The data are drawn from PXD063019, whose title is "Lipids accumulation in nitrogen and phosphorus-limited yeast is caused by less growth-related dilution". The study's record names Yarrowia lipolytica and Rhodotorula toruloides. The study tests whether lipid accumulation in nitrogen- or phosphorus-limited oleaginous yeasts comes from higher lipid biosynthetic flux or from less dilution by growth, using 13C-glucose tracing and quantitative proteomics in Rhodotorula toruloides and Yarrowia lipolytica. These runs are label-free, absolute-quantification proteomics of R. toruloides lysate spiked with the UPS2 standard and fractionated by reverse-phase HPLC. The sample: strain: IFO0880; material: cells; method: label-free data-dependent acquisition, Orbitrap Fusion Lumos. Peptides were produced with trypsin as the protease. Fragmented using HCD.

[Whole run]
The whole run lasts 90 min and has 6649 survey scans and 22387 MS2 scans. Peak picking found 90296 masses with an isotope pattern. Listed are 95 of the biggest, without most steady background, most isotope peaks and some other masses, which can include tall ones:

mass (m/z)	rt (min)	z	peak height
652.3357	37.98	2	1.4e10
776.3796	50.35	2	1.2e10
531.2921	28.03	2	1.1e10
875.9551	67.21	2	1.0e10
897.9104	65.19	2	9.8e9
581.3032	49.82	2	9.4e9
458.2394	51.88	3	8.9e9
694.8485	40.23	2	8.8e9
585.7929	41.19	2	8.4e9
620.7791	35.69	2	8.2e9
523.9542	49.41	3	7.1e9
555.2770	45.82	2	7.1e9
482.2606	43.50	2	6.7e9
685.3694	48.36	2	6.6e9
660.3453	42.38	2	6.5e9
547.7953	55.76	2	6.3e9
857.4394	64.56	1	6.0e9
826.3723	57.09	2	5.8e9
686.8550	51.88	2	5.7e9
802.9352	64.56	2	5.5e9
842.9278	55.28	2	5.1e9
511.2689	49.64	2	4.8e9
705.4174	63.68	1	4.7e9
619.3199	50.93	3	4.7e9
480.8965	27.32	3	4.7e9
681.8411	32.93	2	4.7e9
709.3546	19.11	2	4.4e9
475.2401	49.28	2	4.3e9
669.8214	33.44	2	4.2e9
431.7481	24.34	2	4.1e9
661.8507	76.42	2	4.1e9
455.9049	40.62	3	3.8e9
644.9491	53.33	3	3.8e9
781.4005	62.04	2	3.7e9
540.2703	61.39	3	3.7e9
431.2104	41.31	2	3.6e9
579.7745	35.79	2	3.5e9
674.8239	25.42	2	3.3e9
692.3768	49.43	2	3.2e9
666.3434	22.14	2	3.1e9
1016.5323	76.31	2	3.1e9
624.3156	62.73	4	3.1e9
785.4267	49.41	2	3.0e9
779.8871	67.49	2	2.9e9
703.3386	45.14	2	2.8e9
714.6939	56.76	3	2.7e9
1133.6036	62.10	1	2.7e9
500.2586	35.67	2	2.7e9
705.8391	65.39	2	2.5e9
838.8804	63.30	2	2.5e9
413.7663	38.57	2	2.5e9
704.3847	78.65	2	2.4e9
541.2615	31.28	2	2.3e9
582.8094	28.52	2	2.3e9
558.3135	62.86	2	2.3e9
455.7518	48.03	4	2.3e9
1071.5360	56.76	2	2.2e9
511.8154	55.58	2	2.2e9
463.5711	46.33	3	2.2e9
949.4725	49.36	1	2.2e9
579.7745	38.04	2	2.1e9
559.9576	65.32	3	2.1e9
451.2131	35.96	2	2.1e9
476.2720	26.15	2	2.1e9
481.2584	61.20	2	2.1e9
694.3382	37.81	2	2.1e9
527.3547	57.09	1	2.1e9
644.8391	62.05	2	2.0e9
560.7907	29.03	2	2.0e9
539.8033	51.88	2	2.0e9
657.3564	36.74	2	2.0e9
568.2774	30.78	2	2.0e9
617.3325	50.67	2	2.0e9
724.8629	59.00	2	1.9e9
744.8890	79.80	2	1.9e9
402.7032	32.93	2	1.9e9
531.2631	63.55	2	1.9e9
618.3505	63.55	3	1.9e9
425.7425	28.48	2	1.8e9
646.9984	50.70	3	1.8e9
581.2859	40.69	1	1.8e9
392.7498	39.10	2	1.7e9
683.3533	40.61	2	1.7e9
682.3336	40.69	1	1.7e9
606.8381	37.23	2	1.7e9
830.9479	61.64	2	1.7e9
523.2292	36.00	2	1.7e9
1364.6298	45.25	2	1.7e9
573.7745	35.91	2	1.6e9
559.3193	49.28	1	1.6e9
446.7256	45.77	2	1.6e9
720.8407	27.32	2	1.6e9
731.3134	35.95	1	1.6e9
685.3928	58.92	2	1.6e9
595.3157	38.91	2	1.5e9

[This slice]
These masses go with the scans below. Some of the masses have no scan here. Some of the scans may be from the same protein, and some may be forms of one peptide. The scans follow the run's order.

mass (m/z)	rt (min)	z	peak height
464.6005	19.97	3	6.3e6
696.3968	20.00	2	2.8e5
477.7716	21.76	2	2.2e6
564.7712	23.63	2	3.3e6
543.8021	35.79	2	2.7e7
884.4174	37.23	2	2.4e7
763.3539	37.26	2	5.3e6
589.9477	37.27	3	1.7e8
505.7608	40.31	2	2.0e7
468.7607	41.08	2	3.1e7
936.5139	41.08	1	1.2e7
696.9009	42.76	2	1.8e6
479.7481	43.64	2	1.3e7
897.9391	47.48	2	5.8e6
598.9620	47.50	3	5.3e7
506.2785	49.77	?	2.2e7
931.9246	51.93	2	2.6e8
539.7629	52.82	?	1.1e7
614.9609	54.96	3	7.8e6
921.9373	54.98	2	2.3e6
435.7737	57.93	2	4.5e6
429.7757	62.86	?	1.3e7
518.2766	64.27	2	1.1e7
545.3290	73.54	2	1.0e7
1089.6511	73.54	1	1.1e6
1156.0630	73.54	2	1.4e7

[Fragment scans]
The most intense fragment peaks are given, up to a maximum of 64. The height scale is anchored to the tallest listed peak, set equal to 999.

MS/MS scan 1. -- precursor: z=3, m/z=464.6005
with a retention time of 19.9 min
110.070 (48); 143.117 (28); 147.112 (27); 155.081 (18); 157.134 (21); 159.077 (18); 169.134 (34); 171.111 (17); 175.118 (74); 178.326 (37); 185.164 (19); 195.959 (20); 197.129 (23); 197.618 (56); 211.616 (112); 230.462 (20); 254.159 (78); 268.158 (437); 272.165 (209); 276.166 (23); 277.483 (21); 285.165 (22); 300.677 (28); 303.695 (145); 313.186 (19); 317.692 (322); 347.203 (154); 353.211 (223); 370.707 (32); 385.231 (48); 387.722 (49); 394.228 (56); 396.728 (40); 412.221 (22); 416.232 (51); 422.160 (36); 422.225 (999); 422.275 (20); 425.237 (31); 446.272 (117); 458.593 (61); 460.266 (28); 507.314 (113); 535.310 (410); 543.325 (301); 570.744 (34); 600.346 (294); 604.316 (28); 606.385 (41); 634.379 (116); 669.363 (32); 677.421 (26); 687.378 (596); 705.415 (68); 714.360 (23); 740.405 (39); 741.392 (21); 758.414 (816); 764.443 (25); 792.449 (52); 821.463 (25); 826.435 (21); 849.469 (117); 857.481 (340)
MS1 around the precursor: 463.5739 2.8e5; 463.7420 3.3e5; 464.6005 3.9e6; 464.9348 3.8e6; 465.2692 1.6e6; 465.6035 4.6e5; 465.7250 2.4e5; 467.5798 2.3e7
Ion assignments: 110.07 imm(H); 143.12 internal VA-CO; 155.08 internal GP; 159.08 internal AS; 169.13 internal PV-CO; 171.11 internal VA; 175.12 y1; 197.13 internal PV; 211.62 b3++; 268.16 b4++; 272.17 y5++; 276.17 y2; 285.17 b2; 300.68 y6++; 317.69 b5++; 347.20 y3; 353.21 b6++; 370.71 y8-H2O++; 387.72 b7-H2O++; 394.23 a3; 396.73 b7++; 416.23 b8-H2O++; 422.23 b3; 425.24 b8++; 446.27 y4; 458.59 precursor-H2O+++; 507.31 a4; 535.31 b4; 543.33 y5; 600.35 y6; 606.39 a5; 634.38 b5; 669.36 y7-H2O; 677.42 a6; 687.38 y7; 705.42 b6; 740.41 y8-H2O; 741.39 y8-NH3; 758.41 y8; 792.45 b7; 849.47 b8; 857.48 y9
Candidate sequences: {"RQHIVASGPVATR": 0.99}
Source protein: non-specific serine/threonine protein kinase (FGENESH: predicted gene_9.87, A0A0K3CKC1)

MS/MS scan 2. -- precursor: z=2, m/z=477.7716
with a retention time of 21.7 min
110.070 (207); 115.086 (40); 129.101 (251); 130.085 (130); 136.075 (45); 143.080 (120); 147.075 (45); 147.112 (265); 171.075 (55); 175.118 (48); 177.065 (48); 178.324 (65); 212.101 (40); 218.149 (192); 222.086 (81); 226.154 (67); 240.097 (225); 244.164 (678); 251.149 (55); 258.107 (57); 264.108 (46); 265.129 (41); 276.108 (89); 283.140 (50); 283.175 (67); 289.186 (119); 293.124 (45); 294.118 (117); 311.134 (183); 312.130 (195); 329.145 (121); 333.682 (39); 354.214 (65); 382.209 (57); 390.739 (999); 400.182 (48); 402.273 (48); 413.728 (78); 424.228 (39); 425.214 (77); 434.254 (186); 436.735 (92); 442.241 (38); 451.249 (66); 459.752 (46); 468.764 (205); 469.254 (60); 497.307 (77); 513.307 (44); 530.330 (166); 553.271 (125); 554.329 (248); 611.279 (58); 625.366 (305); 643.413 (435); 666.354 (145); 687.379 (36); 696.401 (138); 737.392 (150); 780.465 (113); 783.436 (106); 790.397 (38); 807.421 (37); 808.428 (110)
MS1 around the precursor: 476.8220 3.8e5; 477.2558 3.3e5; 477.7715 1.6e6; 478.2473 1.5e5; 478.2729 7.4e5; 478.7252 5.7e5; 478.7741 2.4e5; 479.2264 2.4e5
Ion assignments: 110.07 imm(H); 115.09 internal AA-CO; 129.10 y1-H2O; 130.09 y1-NH3; 143.08 internal AA; 147.08 a2; 147.11 y1; 218.15 y2; 251.15 internal HL; 289.19 y3; 294.12 b3-H2O; 312.13 b3; 333.68 b6++; 390.74 y7++; 402.27 y4; 425.21 b4; 434.25 y8++; 468.76 precursor-H2O++; 469.25 precursor-NH3++; 513.31 y5-NH3; 530.33 y5; 553.27 b5; 643.41 y6; 666.35 b6; 737.39 b7; 780.47 y7; 808.43 b8
Candidate sequences: {"SSHLQLAAK": 0.99}
Source protein: Small ribosomal subunit protein uS5 (FGENESH: predicted gene_3.548, A0A061AXW8)

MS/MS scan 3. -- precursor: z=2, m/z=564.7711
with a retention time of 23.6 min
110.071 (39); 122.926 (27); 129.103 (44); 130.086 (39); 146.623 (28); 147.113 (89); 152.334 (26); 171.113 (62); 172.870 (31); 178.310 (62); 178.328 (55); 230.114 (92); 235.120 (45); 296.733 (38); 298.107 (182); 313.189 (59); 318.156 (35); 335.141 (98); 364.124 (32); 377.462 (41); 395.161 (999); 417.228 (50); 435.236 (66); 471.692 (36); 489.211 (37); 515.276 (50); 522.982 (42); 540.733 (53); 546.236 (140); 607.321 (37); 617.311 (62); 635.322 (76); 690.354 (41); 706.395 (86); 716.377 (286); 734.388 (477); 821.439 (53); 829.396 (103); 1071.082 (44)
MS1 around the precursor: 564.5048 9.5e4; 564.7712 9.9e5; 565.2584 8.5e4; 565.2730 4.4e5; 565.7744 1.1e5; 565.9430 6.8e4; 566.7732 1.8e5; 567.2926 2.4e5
Ion assignments: 110.07 imm(H); 129.10 y1-H2O; 130.09 y1-NH3; 147.11 y1; 171.11 b2; 235.12 internal PH; 298.11 y2; 318.16 b6++; 395.16 y3; 435.24 internal PHTV; 607.32 a6; 617.31 b6-H2O; 635.32 b6; 706.40 a7; 716.38 b7-H2O; 734.39 b7; 829.40 y7
Candidate sequences: {"LGEPHTVPC(+47.98)K": 0.90}
Source protein: Small ribosomal subunit protein uS5 (FGENESH: predicted gene_3.548, A0A061AXW8)

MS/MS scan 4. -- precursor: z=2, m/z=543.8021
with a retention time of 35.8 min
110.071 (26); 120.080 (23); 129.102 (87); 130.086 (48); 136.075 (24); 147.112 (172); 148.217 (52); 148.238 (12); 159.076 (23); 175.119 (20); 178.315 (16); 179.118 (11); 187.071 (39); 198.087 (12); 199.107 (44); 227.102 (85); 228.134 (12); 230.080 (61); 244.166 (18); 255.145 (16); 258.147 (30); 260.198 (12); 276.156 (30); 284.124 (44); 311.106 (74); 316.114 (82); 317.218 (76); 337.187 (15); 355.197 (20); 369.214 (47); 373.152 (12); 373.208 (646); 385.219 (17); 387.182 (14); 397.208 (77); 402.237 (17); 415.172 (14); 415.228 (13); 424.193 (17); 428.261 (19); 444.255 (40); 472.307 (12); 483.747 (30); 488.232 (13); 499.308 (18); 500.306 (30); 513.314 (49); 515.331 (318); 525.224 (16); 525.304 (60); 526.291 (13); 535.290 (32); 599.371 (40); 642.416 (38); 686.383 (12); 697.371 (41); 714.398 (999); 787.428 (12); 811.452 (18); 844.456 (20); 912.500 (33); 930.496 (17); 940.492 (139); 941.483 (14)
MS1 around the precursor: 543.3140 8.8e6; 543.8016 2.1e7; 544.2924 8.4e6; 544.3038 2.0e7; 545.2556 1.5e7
Ion assignments: 129.10 y1-H2O; 130.09 y1-NH3; 147.11 y1; 199.11 internal PE-CO; 227.10 internal PE; 258.15 y2-H2O; 276.16 y2; 355.20 y3-H2O; 373.21 y3; 472.31 a4; 488.23 y4; 500.31 b4; 535.29 precursor-NH3++; 599.37 b5; 697.37 b6-NH3; 714.40 b6; 811.45 b7; 912.50 y8-H2O; 930.50 y8; 940.49 b8
Candidate sequences: {"RMLVVDPEK": 0.99}
Source protein: non-specific serine/threonine protein kinase (FGENESH: predicted gene_9.87, A0A0K3CKC1)

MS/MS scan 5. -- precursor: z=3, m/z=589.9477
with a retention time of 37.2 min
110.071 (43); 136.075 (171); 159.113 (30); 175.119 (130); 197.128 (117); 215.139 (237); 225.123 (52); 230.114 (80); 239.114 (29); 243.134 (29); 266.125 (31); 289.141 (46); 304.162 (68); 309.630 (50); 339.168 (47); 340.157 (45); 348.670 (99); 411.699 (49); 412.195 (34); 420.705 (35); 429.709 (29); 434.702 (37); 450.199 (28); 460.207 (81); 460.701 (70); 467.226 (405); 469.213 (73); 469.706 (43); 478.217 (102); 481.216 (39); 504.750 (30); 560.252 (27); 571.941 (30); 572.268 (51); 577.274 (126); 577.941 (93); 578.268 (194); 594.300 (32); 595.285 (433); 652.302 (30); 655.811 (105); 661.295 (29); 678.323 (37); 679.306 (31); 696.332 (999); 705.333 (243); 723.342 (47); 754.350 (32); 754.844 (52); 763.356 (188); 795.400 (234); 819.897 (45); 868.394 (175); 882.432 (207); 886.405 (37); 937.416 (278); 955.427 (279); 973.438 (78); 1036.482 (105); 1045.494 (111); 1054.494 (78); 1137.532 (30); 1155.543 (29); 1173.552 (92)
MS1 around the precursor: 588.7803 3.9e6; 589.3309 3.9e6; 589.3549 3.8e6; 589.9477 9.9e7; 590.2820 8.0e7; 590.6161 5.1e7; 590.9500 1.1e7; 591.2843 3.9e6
Ion assignments: 110.07 imm(H); 136.08 imm(Y); 175.12 y1; 215.14 a2; 225.12 b2-H2O; 230.11 internal TQ; 239.11 internal TH; 243.13 b2; 266.13 internal HQ; 289.14 b5-H2O++; 304.16 y2; 339.17 b3-H2O; 348.67 y5++; 434.70 b7-H2O++; 450.20 y3-NH3; 467.23 y3; 478.22 b8-H2O++; 481.22 internal NTHQ; 577.27 b5-H2O; 595.29 b5; 655.81 y10++; 678.32 y5-H2O; 679.31 y5-NH3; 696.33 y5; 705.33 b6-H2O; 723.34 b6; 754.35 y12-H2O++; 754.84 y12-NH3++; 763.36 y12++; 795.40 y6; 819.90 y13++; 868.39 b7-H2O; 882.43 y7; 886.41 b7; 955.43 b8-H2O; 973.44 b8; 1045.49 y8; 1054.49 b9-H2O; 1155.54 b10-H2O; 1173.55 b10
Candidate sequences: {"ELNTHQYSVTQYER": 0.99}
Source protein: Cell cycle checkpoint protein rad17 (Rt10032_c14g5241, A0A511KNX7)

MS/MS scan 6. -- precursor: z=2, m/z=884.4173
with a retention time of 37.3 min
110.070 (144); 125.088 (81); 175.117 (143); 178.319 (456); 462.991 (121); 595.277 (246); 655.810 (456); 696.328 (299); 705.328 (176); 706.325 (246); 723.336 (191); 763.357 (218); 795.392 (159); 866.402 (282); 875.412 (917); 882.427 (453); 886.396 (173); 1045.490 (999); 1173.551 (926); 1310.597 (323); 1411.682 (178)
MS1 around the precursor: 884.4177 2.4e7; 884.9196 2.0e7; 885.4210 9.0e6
Same neutral mass as scan 5, in a different charge state and at about the same time. Shared peaks include scan 5's b10, y1, y5, y6, y7, y8, y10++ and y12++.
Ion assignments: 110.07 imm(H); 175.12 y1; 595.28 b5; 655.81 y10++; 696.33 y5; 705.33 b6-H2O; 706.33 y11++; 723.34 b6; 763.36 y12++; 795.39 y6; 875.41 precursor-H2O++; 882.43 y7; 886.40 b7; 1045.49 y8; 1173.55 b10; 1310.60 y10; 1411.68 y11
Candidate sequences: {"ELNTHQYSVTQYER": 0.99}
Source protein: Cell cycle checkpoint protein rad17 (Rt10032_c14g5241, A0A511KNX7)

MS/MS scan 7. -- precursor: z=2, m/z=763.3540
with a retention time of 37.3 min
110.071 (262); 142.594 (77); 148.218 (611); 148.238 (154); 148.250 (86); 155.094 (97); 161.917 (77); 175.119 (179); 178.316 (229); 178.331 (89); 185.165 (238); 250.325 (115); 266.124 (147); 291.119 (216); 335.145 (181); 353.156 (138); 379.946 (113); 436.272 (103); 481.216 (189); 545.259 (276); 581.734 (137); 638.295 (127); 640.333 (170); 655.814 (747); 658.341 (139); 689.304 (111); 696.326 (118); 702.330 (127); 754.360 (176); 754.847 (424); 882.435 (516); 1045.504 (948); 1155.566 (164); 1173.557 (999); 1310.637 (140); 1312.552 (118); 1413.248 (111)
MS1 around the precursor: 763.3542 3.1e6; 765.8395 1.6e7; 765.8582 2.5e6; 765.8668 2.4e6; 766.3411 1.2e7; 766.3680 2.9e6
Compared with scan 6, this peptide measures about 242.13 Da lighter. The two peak together, so the shorter may have broken off the longer in the ion source. The peaks in common include that scan's y1, y5, y7, y8 and y10++. Moved by the same mass: scan 6's b5 to 353.16 (b3 here), b6 to 481.22 (b4 here).
Ion assignments: 110.07 imm(H); 175.12 y1; 266.12 internal HQ; 335.15 b3-H2O; 353.16 b3; 481.22 b4; 655.81 y10++; 696.33 y5; 754.36 precursor-H2O++; 754.85 precursor-NH3++; 882.44 y7; 1045.50 y8; 1155.57 y9-H2O; 1173.56 y9; 1310.64 y10
Candidate sequences: {"NTHQYSVTQYER": 0.99}
Source protein: Cell cycle checkpoint protein rad17 (Rt10032_c14g5241, A0A511KNX7)

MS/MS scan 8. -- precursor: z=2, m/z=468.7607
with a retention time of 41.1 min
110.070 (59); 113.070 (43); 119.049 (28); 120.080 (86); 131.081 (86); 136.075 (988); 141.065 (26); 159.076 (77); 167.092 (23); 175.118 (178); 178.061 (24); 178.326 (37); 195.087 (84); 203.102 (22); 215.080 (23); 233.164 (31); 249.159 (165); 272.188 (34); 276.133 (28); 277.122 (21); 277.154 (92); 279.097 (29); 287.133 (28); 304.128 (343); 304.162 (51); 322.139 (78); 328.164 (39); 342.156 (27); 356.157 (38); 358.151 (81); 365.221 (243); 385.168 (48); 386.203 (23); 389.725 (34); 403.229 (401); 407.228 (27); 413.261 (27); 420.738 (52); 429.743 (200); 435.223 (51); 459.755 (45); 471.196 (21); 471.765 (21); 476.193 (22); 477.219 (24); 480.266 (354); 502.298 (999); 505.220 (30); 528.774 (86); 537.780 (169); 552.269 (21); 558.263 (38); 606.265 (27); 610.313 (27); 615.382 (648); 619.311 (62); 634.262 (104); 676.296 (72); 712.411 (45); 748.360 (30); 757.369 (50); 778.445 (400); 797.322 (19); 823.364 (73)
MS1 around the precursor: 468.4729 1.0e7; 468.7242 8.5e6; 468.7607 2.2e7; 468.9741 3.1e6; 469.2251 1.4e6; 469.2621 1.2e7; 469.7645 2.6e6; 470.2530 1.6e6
Ion assignments: 131.08 a2; 136.08 imm(Y); 141.07 b2-H2O; 159.08 b2; 175.12 y1; 249.16 internal YL-CO; 277.15 internal YL; 287.13 y2-NH3; 304.13 b3-H2O; 304.16 y2; 322.14 b3; 386.20 y3-NH3; 389.73 y6++; 403.23 y3; 407.23 a4; 435.22 b4; 459.76 precursor-H2O++; 502.30 y4; 615.38 y5; 778.45 y6
Candidate sequences: {"GTYLVVER": 0.99}
Source protein: Cytoplasmic dynein light intermediate chain 1 (Rt10032_c19g6194, A0A511KP77)

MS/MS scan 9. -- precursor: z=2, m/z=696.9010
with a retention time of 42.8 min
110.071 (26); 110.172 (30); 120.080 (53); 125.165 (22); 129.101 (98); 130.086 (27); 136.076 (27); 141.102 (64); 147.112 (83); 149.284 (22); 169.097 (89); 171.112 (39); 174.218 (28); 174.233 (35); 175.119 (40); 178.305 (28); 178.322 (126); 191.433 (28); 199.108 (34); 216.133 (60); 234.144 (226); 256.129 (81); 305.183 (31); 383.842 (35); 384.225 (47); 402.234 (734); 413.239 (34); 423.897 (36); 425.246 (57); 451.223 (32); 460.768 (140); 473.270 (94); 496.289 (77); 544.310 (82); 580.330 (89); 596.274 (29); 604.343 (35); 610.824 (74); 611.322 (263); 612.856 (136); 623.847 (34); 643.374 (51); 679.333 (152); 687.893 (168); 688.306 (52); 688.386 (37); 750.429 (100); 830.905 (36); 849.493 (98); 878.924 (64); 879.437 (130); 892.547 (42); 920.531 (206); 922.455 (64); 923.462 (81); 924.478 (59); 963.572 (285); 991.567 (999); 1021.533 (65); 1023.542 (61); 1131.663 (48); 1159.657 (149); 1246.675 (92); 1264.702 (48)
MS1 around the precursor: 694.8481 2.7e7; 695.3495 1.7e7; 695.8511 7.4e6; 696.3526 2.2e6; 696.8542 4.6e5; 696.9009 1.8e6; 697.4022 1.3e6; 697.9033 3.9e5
Ion assignments: 129.10 y1-H2O; 130.09 y1-NH3; 141.10 a2; 147.11 y1; 169.10 b2; 171.11 internal GI; 216.13 y2-H2O; 234.14 y2; 256.13 internal PAS; 305.18 y3; 384.23 y4-H2O; 402.23 y4; 425.25 b9++; 460.77 b10++; 473.27 y5; 496.29 b11++; 544.31 y6; 580.33 b6; 604.34 y13-NH3++; 612.86 y13++; 623.85 b14++; 643.37 y7; 687.89 precursor-H2O++; 688.39 precursor-NH3++; 750.43 b8; 849.49 b9; 920.53 b10; 963.57 a11; 991.57 b11; 1131.66 a13; 1159.66 b13; 1246.68 b14
Candidate sequences: {"PAPRGTGIVAAPASK": 0.99}
Source protein: Small ribosomal subunit protein uS5 (FGENESH: predicted gene_3.548, A0A061AXW8)

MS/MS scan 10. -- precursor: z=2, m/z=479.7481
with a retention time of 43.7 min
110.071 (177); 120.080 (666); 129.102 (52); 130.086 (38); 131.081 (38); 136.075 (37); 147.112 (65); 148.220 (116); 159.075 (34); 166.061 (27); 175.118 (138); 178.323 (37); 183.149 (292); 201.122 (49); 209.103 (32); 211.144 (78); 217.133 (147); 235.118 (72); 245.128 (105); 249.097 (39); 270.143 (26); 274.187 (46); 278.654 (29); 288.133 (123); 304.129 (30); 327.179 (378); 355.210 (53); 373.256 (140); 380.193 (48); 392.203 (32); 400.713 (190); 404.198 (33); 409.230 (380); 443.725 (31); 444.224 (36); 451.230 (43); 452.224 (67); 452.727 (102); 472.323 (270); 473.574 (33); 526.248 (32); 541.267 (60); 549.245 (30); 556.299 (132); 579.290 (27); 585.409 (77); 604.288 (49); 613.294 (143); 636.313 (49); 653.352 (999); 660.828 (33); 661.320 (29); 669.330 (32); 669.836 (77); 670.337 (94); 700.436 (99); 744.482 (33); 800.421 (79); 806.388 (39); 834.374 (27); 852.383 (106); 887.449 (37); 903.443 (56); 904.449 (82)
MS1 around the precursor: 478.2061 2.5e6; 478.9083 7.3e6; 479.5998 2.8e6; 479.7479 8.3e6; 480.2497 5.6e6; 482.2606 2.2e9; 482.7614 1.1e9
Ion assignments: 110.07 imm(H); 120.08 imm(F); 131.08 a2; 159.08 b2; 175.12 y1; 217.13 internal FP-CO; 235.12 internal PH; 245.13 internal FP; 270.14 y4-NH3++; 278.65 y4++; 288.13 b3-H2O; 327.18 y5++; 392.20 y3-NH3; 400.71 y6++; 409.23 y3; 444.22 y7++; 556.30 y4; 653.35 y5; 800.42 y6; 887.45 y7
Candidate sequences: {"ASFPFPHR": 0.99}
Source protein: Cytoplasmic dynein light intermediate chain 1 (Rt10032_c19g6194, A0A511KP77)

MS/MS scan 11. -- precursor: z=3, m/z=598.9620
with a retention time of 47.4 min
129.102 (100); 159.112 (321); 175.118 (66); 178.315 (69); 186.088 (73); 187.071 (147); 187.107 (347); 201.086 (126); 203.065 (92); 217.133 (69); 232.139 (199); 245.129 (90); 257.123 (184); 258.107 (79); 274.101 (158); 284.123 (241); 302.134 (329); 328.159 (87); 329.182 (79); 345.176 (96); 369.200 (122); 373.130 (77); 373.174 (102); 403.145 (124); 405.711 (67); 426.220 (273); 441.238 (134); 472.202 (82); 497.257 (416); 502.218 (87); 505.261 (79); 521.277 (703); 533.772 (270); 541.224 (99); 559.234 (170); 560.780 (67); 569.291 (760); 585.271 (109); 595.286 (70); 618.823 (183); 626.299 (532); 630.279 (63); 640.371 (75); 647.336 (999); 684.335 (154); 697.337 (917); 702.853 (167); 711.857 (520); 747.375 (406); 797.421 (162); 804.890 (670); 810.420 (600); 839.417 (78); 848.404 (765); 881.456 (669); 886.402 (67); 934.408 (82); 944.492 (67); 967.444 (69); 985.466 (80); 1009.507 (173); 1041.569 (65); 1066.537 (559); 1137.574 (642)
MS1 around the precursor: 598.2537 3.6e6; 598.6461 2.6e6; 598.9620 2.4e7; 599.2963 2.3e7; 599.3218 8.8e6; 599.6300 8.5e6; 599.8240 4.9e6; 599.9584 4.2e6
Ion assignments: 159.11 a2; 175.12 y1; 186.09 internal GQ; 187.07 internal DA; 187.11 b2; 201.09 internal AE; 203.07 internal SD; 232.14 y2; 257.12 internal AGQ; 258.11 internal AEG; 274.10 internal SDA; 284.12 b3-H2O; 302.13 b3; 328.16 internal AGQA; 345.18 a4; 369.20 y3; 373.17 b4; 403.15 internal SDAE; 405.71 y8++; 426.22 y4; 497.26 y5; 502.22 b5; 505.26 y10++; 533.77 y11++; 541.22 b6-H2O; 559.23 b6; 560.78 y12-NH3++; 569.29 y12++; 618.82 y13++; 626.30 y6; 647.34 y14++; 697.34 y7; 702.85 y15-H2O++; 711.86 y15++; 747.38 y16++; 804.89 y17++; 810.42 y8; 848.40 y18++; 881.46 y9; 967.44 b11-H2O; 985.47 b11; 1009.51 y10; 1066.54 y11; 1137.57 y12
Candidate sequences: {"VSDAEGVAGQALAEAGHGR": 0.99}
Source protein: non-specific serine/threonine protein kinase (RHTO0S_02e05160g, A0A061APK5)

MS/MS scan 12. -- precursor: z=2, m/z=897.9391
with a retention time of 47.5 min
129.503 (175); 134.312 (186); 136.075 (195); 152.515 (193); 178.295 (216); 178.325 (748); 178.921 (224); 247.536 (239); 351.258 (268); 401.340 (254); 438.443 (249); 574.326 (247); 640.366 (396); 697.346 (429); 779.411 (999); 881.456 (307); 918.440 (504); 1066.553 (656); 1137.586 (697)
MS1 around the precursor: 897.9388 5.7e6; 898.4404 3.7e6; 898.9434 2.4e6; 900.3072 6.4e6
Same neutral mass as scan 11, at another charge and at about the same time. Recurring here: that scan's y7, y9, y11 and y12.
Ion assignments: 697.35 y7; 881.46 y9; 1066.55 y11; 1137.59 y12
Candidate sequences: {"VSDAEGVAGQALAEAGHGR": 0.60}
Source protein: non-specific serine/threonine protein kinase (RHTO0S_02e05160g, A0A061APK5), if the peptide is right

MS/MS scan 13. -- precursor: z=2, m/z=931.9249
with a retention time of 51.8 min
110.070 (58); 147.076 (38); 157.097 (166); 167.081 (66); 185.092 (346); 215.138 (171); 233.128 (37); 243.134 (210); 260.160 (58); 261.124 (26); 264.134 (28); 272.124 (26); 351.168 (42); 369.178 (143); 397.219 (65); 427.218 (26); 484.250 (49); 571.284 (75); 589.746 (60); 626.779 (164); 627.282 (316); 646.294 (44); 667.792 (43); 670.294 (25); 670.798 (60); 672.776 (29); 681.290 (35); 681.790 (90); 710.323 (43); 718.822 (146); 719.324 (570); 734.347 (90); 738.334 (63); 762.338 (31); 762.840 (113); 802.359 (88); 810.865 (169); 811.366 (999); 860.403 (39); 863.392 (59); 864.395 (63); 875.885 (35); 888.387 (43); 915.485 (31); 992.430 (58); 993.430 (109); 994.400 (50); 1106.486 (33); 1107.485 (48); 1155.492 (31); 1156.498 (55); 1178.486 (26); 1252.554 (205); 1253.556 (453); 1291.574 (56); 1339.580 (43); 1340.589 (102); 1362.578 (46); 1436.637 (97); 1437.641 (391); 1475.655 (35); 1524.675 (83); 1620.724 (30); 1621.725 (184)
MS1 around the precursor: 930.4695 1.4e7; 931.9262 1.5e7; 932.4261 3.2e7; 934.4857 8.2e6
Ion assignments: 110.07 imm(H); 147.08 y1; 215.14 a2; 243.13 b2; 260.16 y2; 272.12 internal SPS; 369.18 internal PSPS; 397.22 y3; 427.22 b4; 484.25 y4; 571.28 y5; 626.78 y10++; 670.29 y11++; 718.82 y12++; 734.35 y6; 762.34 y13++; 802.36 b14++; 810.87 y14++; 863.39 y7; 864.40 y7 M+1; 992.43 y8; 1155.49 y9; 1252.55 y10; 1339.58 y11; 1436.64 y12; 1620.72 y14
Candidate sequences: {"IEPSPSPYEEYSSHLQ": 0.99}
Source protein: Small ribosomal subunit protein uS5 (FGENESH: predicted gene_3.548, A0A061AXW8)

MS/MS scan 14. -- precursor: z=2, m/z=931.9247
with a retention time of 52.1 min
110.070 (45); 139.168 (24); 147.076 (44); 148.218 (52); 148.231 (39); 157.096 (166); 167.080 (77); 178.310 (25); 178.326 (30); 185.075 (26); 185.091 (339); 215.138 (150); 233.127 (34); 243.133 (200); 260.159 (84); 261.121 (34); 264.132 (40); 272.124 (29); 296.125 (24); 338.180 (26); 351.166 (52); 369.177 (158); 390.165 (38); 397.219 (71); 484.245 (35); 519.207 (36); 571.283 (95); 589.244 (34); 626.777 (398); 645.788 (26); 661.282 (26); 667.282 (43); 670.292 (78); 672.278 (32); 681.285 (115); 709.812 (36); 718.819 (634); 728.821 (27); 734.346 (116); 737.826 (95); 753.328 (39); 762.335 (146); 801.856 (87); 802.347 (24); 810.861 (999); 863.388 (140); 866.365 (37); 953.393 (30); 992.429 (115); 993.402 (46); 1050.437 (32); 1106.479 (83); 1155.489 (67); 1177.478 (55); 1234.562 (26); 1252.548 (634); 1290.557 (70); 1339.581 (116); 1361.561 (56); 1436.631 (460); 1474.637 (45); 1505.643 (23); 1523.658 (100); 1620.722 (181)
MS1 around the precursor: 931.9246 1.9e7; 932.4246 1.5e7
Same precursor as scan 13 and at about the same time. Recurring here: scan 13's y10++, y11, y11++, y12, y12++, y13++, y14 and y14++.
Ion assignments: 110.07 imm(H); 147.08 y1; 157.10 internal PS-CO; 167.08 internal PS-H2O; 185.09 internal PS; 215.14 a2; 233.13 internal PY-CO; 243.13 b2; 260.16 y2; 261.12 internal PY; 272.12 internal SPS; 338.18 internal SHL; 369.18 internal PSPS; 390.17 internal PYE; 397.22 y3; 519.21 internal PYEE; 571.28 y5; 626.78 y10++; 661.28 y11-H2O++; 670.29 y11++; 709.81 y12-H2O++; 718.82 y12++; 734.35 y6; 753.33 y13-H2O++; 762.34 y13++; 801.86 y14-H2O++; 802.35 b14++; 810.86 y14++; 863.39 y7; 992.43 y8; 1155.49 y9; 1252.55 y10; 1339.58 y11; 1436.63 y12; 1505.64 y13-H2O; 1523.66 y13; 1620.72 y14
Candidate sequences: {"IEPSPSPYEEYSSHLQ": 0.99}
Source protein: Small ribosomal subunit protein uS5 (FGENESH: predicted gene_3.548, A0A061AXW8)

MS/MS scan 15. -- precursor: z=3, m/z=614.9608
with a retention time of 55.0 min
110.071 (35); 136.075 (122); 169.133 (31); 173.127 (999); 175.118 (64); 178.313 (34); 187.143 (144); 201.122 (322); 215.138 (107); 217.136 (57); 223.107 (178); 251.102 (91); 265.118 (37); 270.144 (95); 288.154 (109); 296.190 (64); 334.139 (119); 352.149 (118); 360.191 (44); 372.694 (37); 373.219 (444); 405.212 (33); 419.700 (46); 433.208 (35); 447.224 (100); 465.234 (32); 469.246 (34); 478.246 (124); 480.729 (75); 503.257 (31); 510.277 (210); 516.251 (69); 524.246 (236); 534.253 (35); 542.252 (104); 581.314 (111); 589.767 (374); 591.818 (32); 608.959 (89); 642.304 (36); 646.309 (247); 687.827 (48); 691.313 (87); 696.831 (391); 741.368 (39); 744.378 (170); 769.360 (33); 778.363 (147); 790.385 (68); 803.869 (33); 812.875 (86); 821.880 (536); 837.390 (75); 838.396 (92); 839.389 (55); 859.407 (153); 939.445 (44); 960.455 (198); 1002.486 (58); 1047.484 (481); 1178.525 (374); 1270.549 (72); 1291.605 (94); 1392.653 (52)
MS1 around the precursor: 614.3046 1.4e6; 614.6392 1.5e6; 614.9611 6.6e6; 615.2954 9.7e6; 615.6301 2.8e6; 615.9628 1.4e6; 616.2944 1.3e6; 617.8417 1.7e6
Ion assignments: 110.07 imm(H); 136.08 imm(Y); 173.13 a2; 175.12 y1; 187.14 internal TL-CO; 201.12 b2; 215.14 internal TL; 223.11 internal SY-CO; 251.10 internal SY; 265.12 internal YT; 270.14 b3-H2O; 288.15 b3; 334.14 internal SYT-H2O; 352.15 internal SYT; 372.69 y6++; 373.22 y3; 433.21 b4-H2O; 465.23 internal LSYT; 480.73 y8++; 510.28 y4; 524.25 y9++; 534.25 b5-H2O; 581.31 y5; 589.77 y10++; 608.96 precursor-H2O+++; 646.31 y11++; 687.83 y12-H2O++; 696.83 y12++; 744.38 y6; 769.36 y13-H2O++; 778.36 y13++; 812.88 y14-H2O++; 821.88 y14++; 859.41 y7; 960.46 y8; 1047.48 y9; 1178.53 y10; 1291.61 y11; 1392.65 y12
Candidate sequences: {"SLSYTLMSTDYAHPTR": 0.99}
Source protein: non-specific serine/threonine protein kinase (FGENESH: predicted gene_9.87, A0A0K3CKC1)

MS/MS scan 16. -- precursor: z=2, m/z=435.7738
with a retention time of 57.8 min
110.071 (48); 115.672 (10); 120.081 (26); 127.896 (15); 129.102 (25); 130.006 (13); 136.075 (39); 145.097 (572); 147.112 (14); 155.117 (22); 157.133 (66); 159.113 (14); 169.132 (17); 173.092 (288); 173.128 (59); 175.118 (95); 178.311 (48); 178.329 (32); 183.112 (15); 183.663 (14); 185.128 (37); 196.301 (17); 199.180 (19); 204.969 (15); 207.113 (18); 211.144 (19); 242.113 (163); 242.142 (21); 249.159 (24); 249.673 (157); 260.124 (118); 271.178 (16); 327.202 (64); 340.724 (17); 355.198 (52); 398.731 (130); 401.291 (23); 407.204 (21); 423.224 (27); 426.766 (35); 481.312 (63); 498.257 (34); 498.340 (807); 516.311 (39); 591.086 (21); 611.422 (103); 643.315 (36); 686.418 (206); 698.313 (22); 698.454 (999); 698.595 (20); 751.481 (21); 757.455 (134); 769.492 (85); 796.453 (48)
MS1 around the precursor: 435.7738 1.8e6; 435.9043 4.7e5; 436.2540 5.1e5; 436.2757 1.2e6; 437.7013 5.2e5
Ion assignments: 145.10 a2; 173.09 b2; 175.12 y1; 211.14 internal LP; 242.11 b3-H2O; 249.67 y4++; 260.12 b3; 271.18 y2-NH3; 340.72 y6-H2O++; 355.20 b4-H2O; 401.29 y3; 426.77 precursor-H2O++; 481.31 y4-NH3; 498.34 y4; 611.42 y5; 698.45 y6; 751.48 y7-H2O; 769.49 y7
Candidate sequences: {"TASLPLLR": 0.80, "ATSLPLLR": 0.15}
Source protein: non-specific serine/threonine protein kinase (RHTO0S_02e05160g, A0A061APK5), if the peptide is right

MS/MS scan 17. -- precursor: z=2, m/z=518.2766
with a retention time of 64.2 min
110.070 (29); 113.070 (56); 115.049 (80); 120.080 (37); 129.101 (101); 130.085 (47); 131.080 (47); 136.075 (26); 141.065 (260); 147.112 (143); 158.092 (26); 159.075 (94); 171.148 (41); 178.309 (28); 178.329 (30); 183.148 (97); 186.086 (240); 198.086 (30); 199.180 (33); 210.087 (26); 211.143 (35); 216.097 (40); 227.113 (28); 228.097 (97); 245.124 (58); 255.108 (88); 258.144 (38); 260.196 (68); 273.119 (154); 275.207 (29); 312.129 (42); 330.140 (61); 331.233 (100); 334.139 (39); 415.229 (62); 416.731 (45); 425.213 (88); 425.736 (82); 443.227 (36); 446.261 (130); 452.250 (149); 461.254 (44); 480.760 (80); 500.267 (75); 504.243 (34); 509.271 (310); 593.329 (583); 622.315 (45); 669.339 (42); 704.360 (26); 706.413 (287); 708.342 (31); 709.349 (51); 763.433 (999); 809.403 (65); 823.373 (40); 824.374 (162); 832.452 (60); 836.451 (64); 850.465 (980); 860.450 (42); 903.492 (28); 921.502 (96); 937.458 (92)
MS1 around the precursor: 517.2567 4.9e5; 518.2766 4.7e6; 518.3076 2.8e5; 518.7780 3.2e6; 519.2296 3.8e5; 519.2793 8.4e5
Ion assignments: 115.05 b2; 120.08 imm(F); 129.10 y1-H2O; 130.09 y1-NH3; 131.08 internal AS-CO; 141.07 internal AS-H2O; 147.11 y1; 158.09 a3; 159.08 internal AS; 186.09 b3; 198.09 internal GAS-H2O; 216.10 internal GAS; 245.12 a4; 255.11 b4-H2O; 258.14 internal SGL; 260.20 y2; 273.12 b4; 312.13 b5-H2O; 330.14 b5; 331.23 y3; 334.14 internal FDA; 415.23 a6; 416.73 y8-H2O++; 425.21 b6-H2O; 425.74 y8++; 443.23 b6; 446.26 y4; 452.25 y9-H2O++; 461.25 y9++; 480.76 y10-H2O++; 509.27 precursor-H2O++; 593.33 y5; 706.41 y6; 763.43 y7; 832.45 y8-H2O; 850.47 y8; 903.49 y9-H2O; 921.50 y9
Candidate sequences: {"GGASGLFDALK": 0.99}
Source protein: BY PROTMAP: gi|342321239|gb|EGU13173.1| Proteophosphoglycan ppg4 [Rhodotorula glutinis ATCC 204091] (FGENESH: predicted gene_9.483, A0A0K3CQ34)

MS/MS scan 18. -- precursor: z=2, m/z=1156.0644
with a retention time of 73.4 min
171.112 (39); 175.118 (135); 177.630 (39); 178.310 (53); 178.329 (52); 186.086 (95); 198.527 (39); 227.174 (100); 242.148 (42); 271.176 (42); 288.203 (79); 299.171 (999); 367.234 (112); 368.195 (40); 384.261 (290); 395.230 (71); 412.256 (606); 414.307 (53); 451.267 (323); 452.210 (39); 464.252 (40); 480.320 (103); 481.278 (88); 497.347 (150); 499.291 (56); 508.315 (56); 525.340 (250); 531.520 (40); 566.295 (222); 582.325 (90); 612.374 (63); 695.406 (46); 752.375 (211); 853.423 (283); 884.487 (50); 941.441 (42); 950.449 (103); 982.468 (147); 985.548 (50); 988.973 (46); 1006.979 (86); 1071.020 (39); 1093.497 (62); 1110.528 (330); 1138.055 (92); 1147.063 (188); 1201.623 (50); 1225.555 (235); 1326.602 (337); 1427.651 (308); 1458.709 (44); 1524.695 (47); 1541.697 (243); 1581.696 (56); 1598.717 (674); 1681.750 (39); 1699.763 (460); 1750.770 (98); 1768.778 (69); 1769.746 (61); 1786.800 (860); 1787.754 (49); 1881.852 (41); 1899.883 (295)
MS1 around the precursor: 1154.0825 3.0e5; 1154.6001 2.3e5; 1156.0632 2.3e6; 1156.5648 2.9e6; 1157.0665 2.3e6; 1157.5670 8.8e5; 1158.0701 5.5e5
Ion assignments: 171.11 b2; 175.12 y1; 186.09 internal GQ; 227.17 internal IL; 271.18 a3; 288.20 y2; 299.17 b3; 384.26 a4; 395.23 b4-NH3; 412.26 b4; 451.27 y3; 497.35 a5; 508.32 b5-NH3; 525.34 b5; 566.30 y4; 612.37 b6; 695.41 b7-H2O; 752.38 y5; 853.42 y6; 884.49 b9; 941.44 y16-H2O++; 950.45 y16++; 982.47 y7; 985.55 b10; 1006.98 y17++; 1071.02 y18++; 1093.50 y8-NH3; 1110.53 y8; 1147.06 precursor-H2O++; 1201.62 b12; 1225.56 y9; 1326.60 y10; 1427.65 y11; 1458.71 b14; 1541.70 y12; 1581.70 y13-NH3; 1598.72 y13; 1681.75 y14-H2O; 1699.76 y14; 1768.78 y15-H2O; 1769.75 y15-NH3; 1786.80 y15; 1881.85 y16-H2O; 1899.88 y16
Candidate sequences: {"IGQILSTGNTTDQETWDYLR": 0.99}
Source protein: Vacuolar protein sorting-associated protein 29 (FGENESH: predicted gene_6.161, A0A0K3CEM8)

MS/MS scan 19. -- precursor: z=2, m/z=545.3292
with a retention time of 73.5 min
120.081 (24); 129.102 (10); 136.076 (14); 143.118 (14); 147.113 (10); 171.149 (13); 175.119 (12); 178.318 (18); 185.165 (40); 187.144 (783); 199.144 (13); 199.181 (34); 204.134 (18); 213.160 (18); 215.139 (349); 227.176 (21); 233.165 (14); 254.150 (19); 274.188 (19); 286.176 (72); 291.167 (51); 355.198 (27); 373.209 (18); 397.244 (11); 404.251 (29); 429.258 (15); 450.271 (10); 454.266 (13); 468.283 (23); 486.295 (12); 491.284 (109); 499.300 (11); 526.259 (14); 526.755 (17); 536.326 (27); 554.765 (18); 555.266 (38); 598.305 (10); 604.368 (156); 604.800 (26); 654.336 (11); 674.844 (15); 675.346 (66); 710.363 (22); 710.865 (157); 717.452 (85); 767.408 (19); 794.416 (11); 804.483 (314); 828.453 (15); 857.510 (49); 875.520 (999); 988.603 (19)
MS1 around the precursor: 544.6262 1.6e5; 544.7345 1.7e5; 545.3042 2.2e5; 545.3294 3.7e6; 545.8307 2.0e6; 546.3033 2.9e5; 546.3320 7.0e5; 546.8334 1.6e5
Ion assignments: 129.10 y1-H2O; 147.11 y1; 187.14 a2; 199.18 internal LL-CO; 204.13 y2; 215.14 b2; 227.18 internal LL; 286.18 b3; 291.17 y3; 355.20 b4-H2O; 373.21 b4; 404.25 y4; 429.26 y9-H2O++; 468.28 b5-H2O; 486.30 b5; 491.28 y5; 536.33 precursor-H2O++; 604.37 y6; 717.45 y7; 804.48 y8; 857.51 y9-H2O; 875.52 y9; 988.60 y10
Candidate sequences: {"TLASLLSLSGK": 0.99}
Source protein: Cytoplasmic dynein light intermediate chain 1 (Rt10032_c19g6194, A0A511KP77)

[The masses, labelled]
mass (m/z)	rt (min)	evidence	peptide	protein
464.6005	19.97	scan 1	RQHIVASGPVATR	non-specific serine/threonine protein kinase (A0A0K3CKC1)
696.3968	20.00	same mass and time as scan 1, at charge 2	RQHIVASGPVATR	non-specific serine/threonine protein kinase (A0A0K3CKC1)
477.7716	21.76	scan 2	SSHLQLAAK	Small ribosomal subunit protein uS5 (A0A061AXW8)
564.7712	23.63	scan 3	LGEPHTVPC(+47.98)K	Small ribosomal subunit protein uS5 (A0A061AXW8)
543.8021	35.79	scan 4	RMLVVDPEK	non-specific serine/threonine protein kinase (A0A0K3CKC1)
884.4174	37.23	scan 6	ELNTHQYSVTQYER	Cell cycle checkpoint protein rad17 (A0A511KNX7)
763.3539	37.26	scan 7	NTHQYSVTQYER	Cell cycle checkpoint protein rad17 (A0A511KNX7)
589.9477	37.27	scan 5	ELNTHQYSVTQYER	Cell cycle checkpoint protein rad17 (A0A511KNX7)
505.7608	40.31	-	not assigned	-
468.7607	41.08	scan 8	GTYLVVER	Cytoplasmic dynein light intermediate chain 1 (A0A511KP77)
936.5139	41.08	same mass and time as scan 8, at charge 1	GTYLVVER	Cytoplasmic dynein light intermediate chain 1 (A0A511KP77)
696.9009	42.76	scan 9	PAPRGTGIVAAPASK	Small ribosomal subunit protein uS5 (A0A061AXW8)
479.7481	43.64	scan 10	ASFPFPHR	Cytoplasmic dynein light intermediate chain 1 (A0A511KP77)
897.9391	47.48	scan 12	VSDAEGVAGQALAEAGHGR (uncertain)	non-specific serine/threonine protein kinase (A0A061APK5), if the peptide is right
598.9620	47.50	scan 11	VSDAEGVAGQALAEAGHGR	non-specific serine/threonine protein kinase (A0A061APK5)
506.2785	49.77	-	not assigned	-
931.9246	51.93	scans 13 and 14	IEPSPSPYEEYSSHLQ	Small ribosomal subunit protein uS5 (A0A061AXW8)
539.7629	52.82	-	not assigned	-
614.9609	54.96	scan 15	SLSYTLMSTDYAHPTR	non-specific serine/threonine protein kinase (A0A0K3CKC1)
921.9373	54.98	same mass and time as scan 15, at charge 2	SLSYTLMSTDYAHPTR	non-specific serine/threonine protein kinase (A0A0K3CKC1)
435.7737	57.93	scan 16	TASLPLLR (uncertain)	non-specific serine/threonine protein kinase (A0A061APK5), if the peptide is right
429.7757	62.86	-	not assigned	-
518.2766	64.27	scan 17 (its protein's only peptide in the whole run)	GGASGLFDALK	BY PROTMAP: gi|342321239|gb|EGU13173.1| Proteophosphoglycan ppg4 [Rhodotorula glutinis ATCC 204091] (A0A0K3CQ34) (rests on one peptide)
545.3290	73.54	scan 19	TLASLLSLSGK	Cytoplasmic dynein light intermediate chain 1 (A0A511KP77)
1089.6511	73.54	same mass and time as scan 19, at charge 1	TLASLLSLSGK	Cytoplasmic dynein light intermediate chain 1 (A0A511KP77)
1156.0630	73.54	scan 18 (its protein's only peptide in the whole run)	IGQILSTGNTTDQETWDYLR	Vacuolar protein sorting-associated protein 29 (A0A0K3CEM8) (rests on one peptide)

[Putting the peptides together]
- Scans 1, 4 and 15: 3 peptides of non-specific serine/threonine protein kinase (FGENESH: predicted gene_9.87, A0A0K3CKC1). These scans cover residues 290-298, 410-422 and 915-930 of its 1095 residues.
- Scans 2, 3, 9, 13 and 14: 4 peptides of Small ribosomal subunit protein uS5 (FGENESH: predicted gene_3.548, A0A061AXW8). These scans cover residues 151-160, 174-188 and 236-255 of its 258 residues.
- Scans 5, 6 and 7: 2 peptides of Cell cycle checkpoint protein rad17 (Rt10032_c14g5241, A0A511KNX7). These scans cover residues 326-339 of its 1252 residues.
- Scans 8, 10 and 19: 3 peptides of Cytoplasmic dynein light intermediate chain 1 (Rt10032_c19g6194, A0A511KP77). These scans cover residues 24-34, 344-351 and 812-819 of its 1255 residues.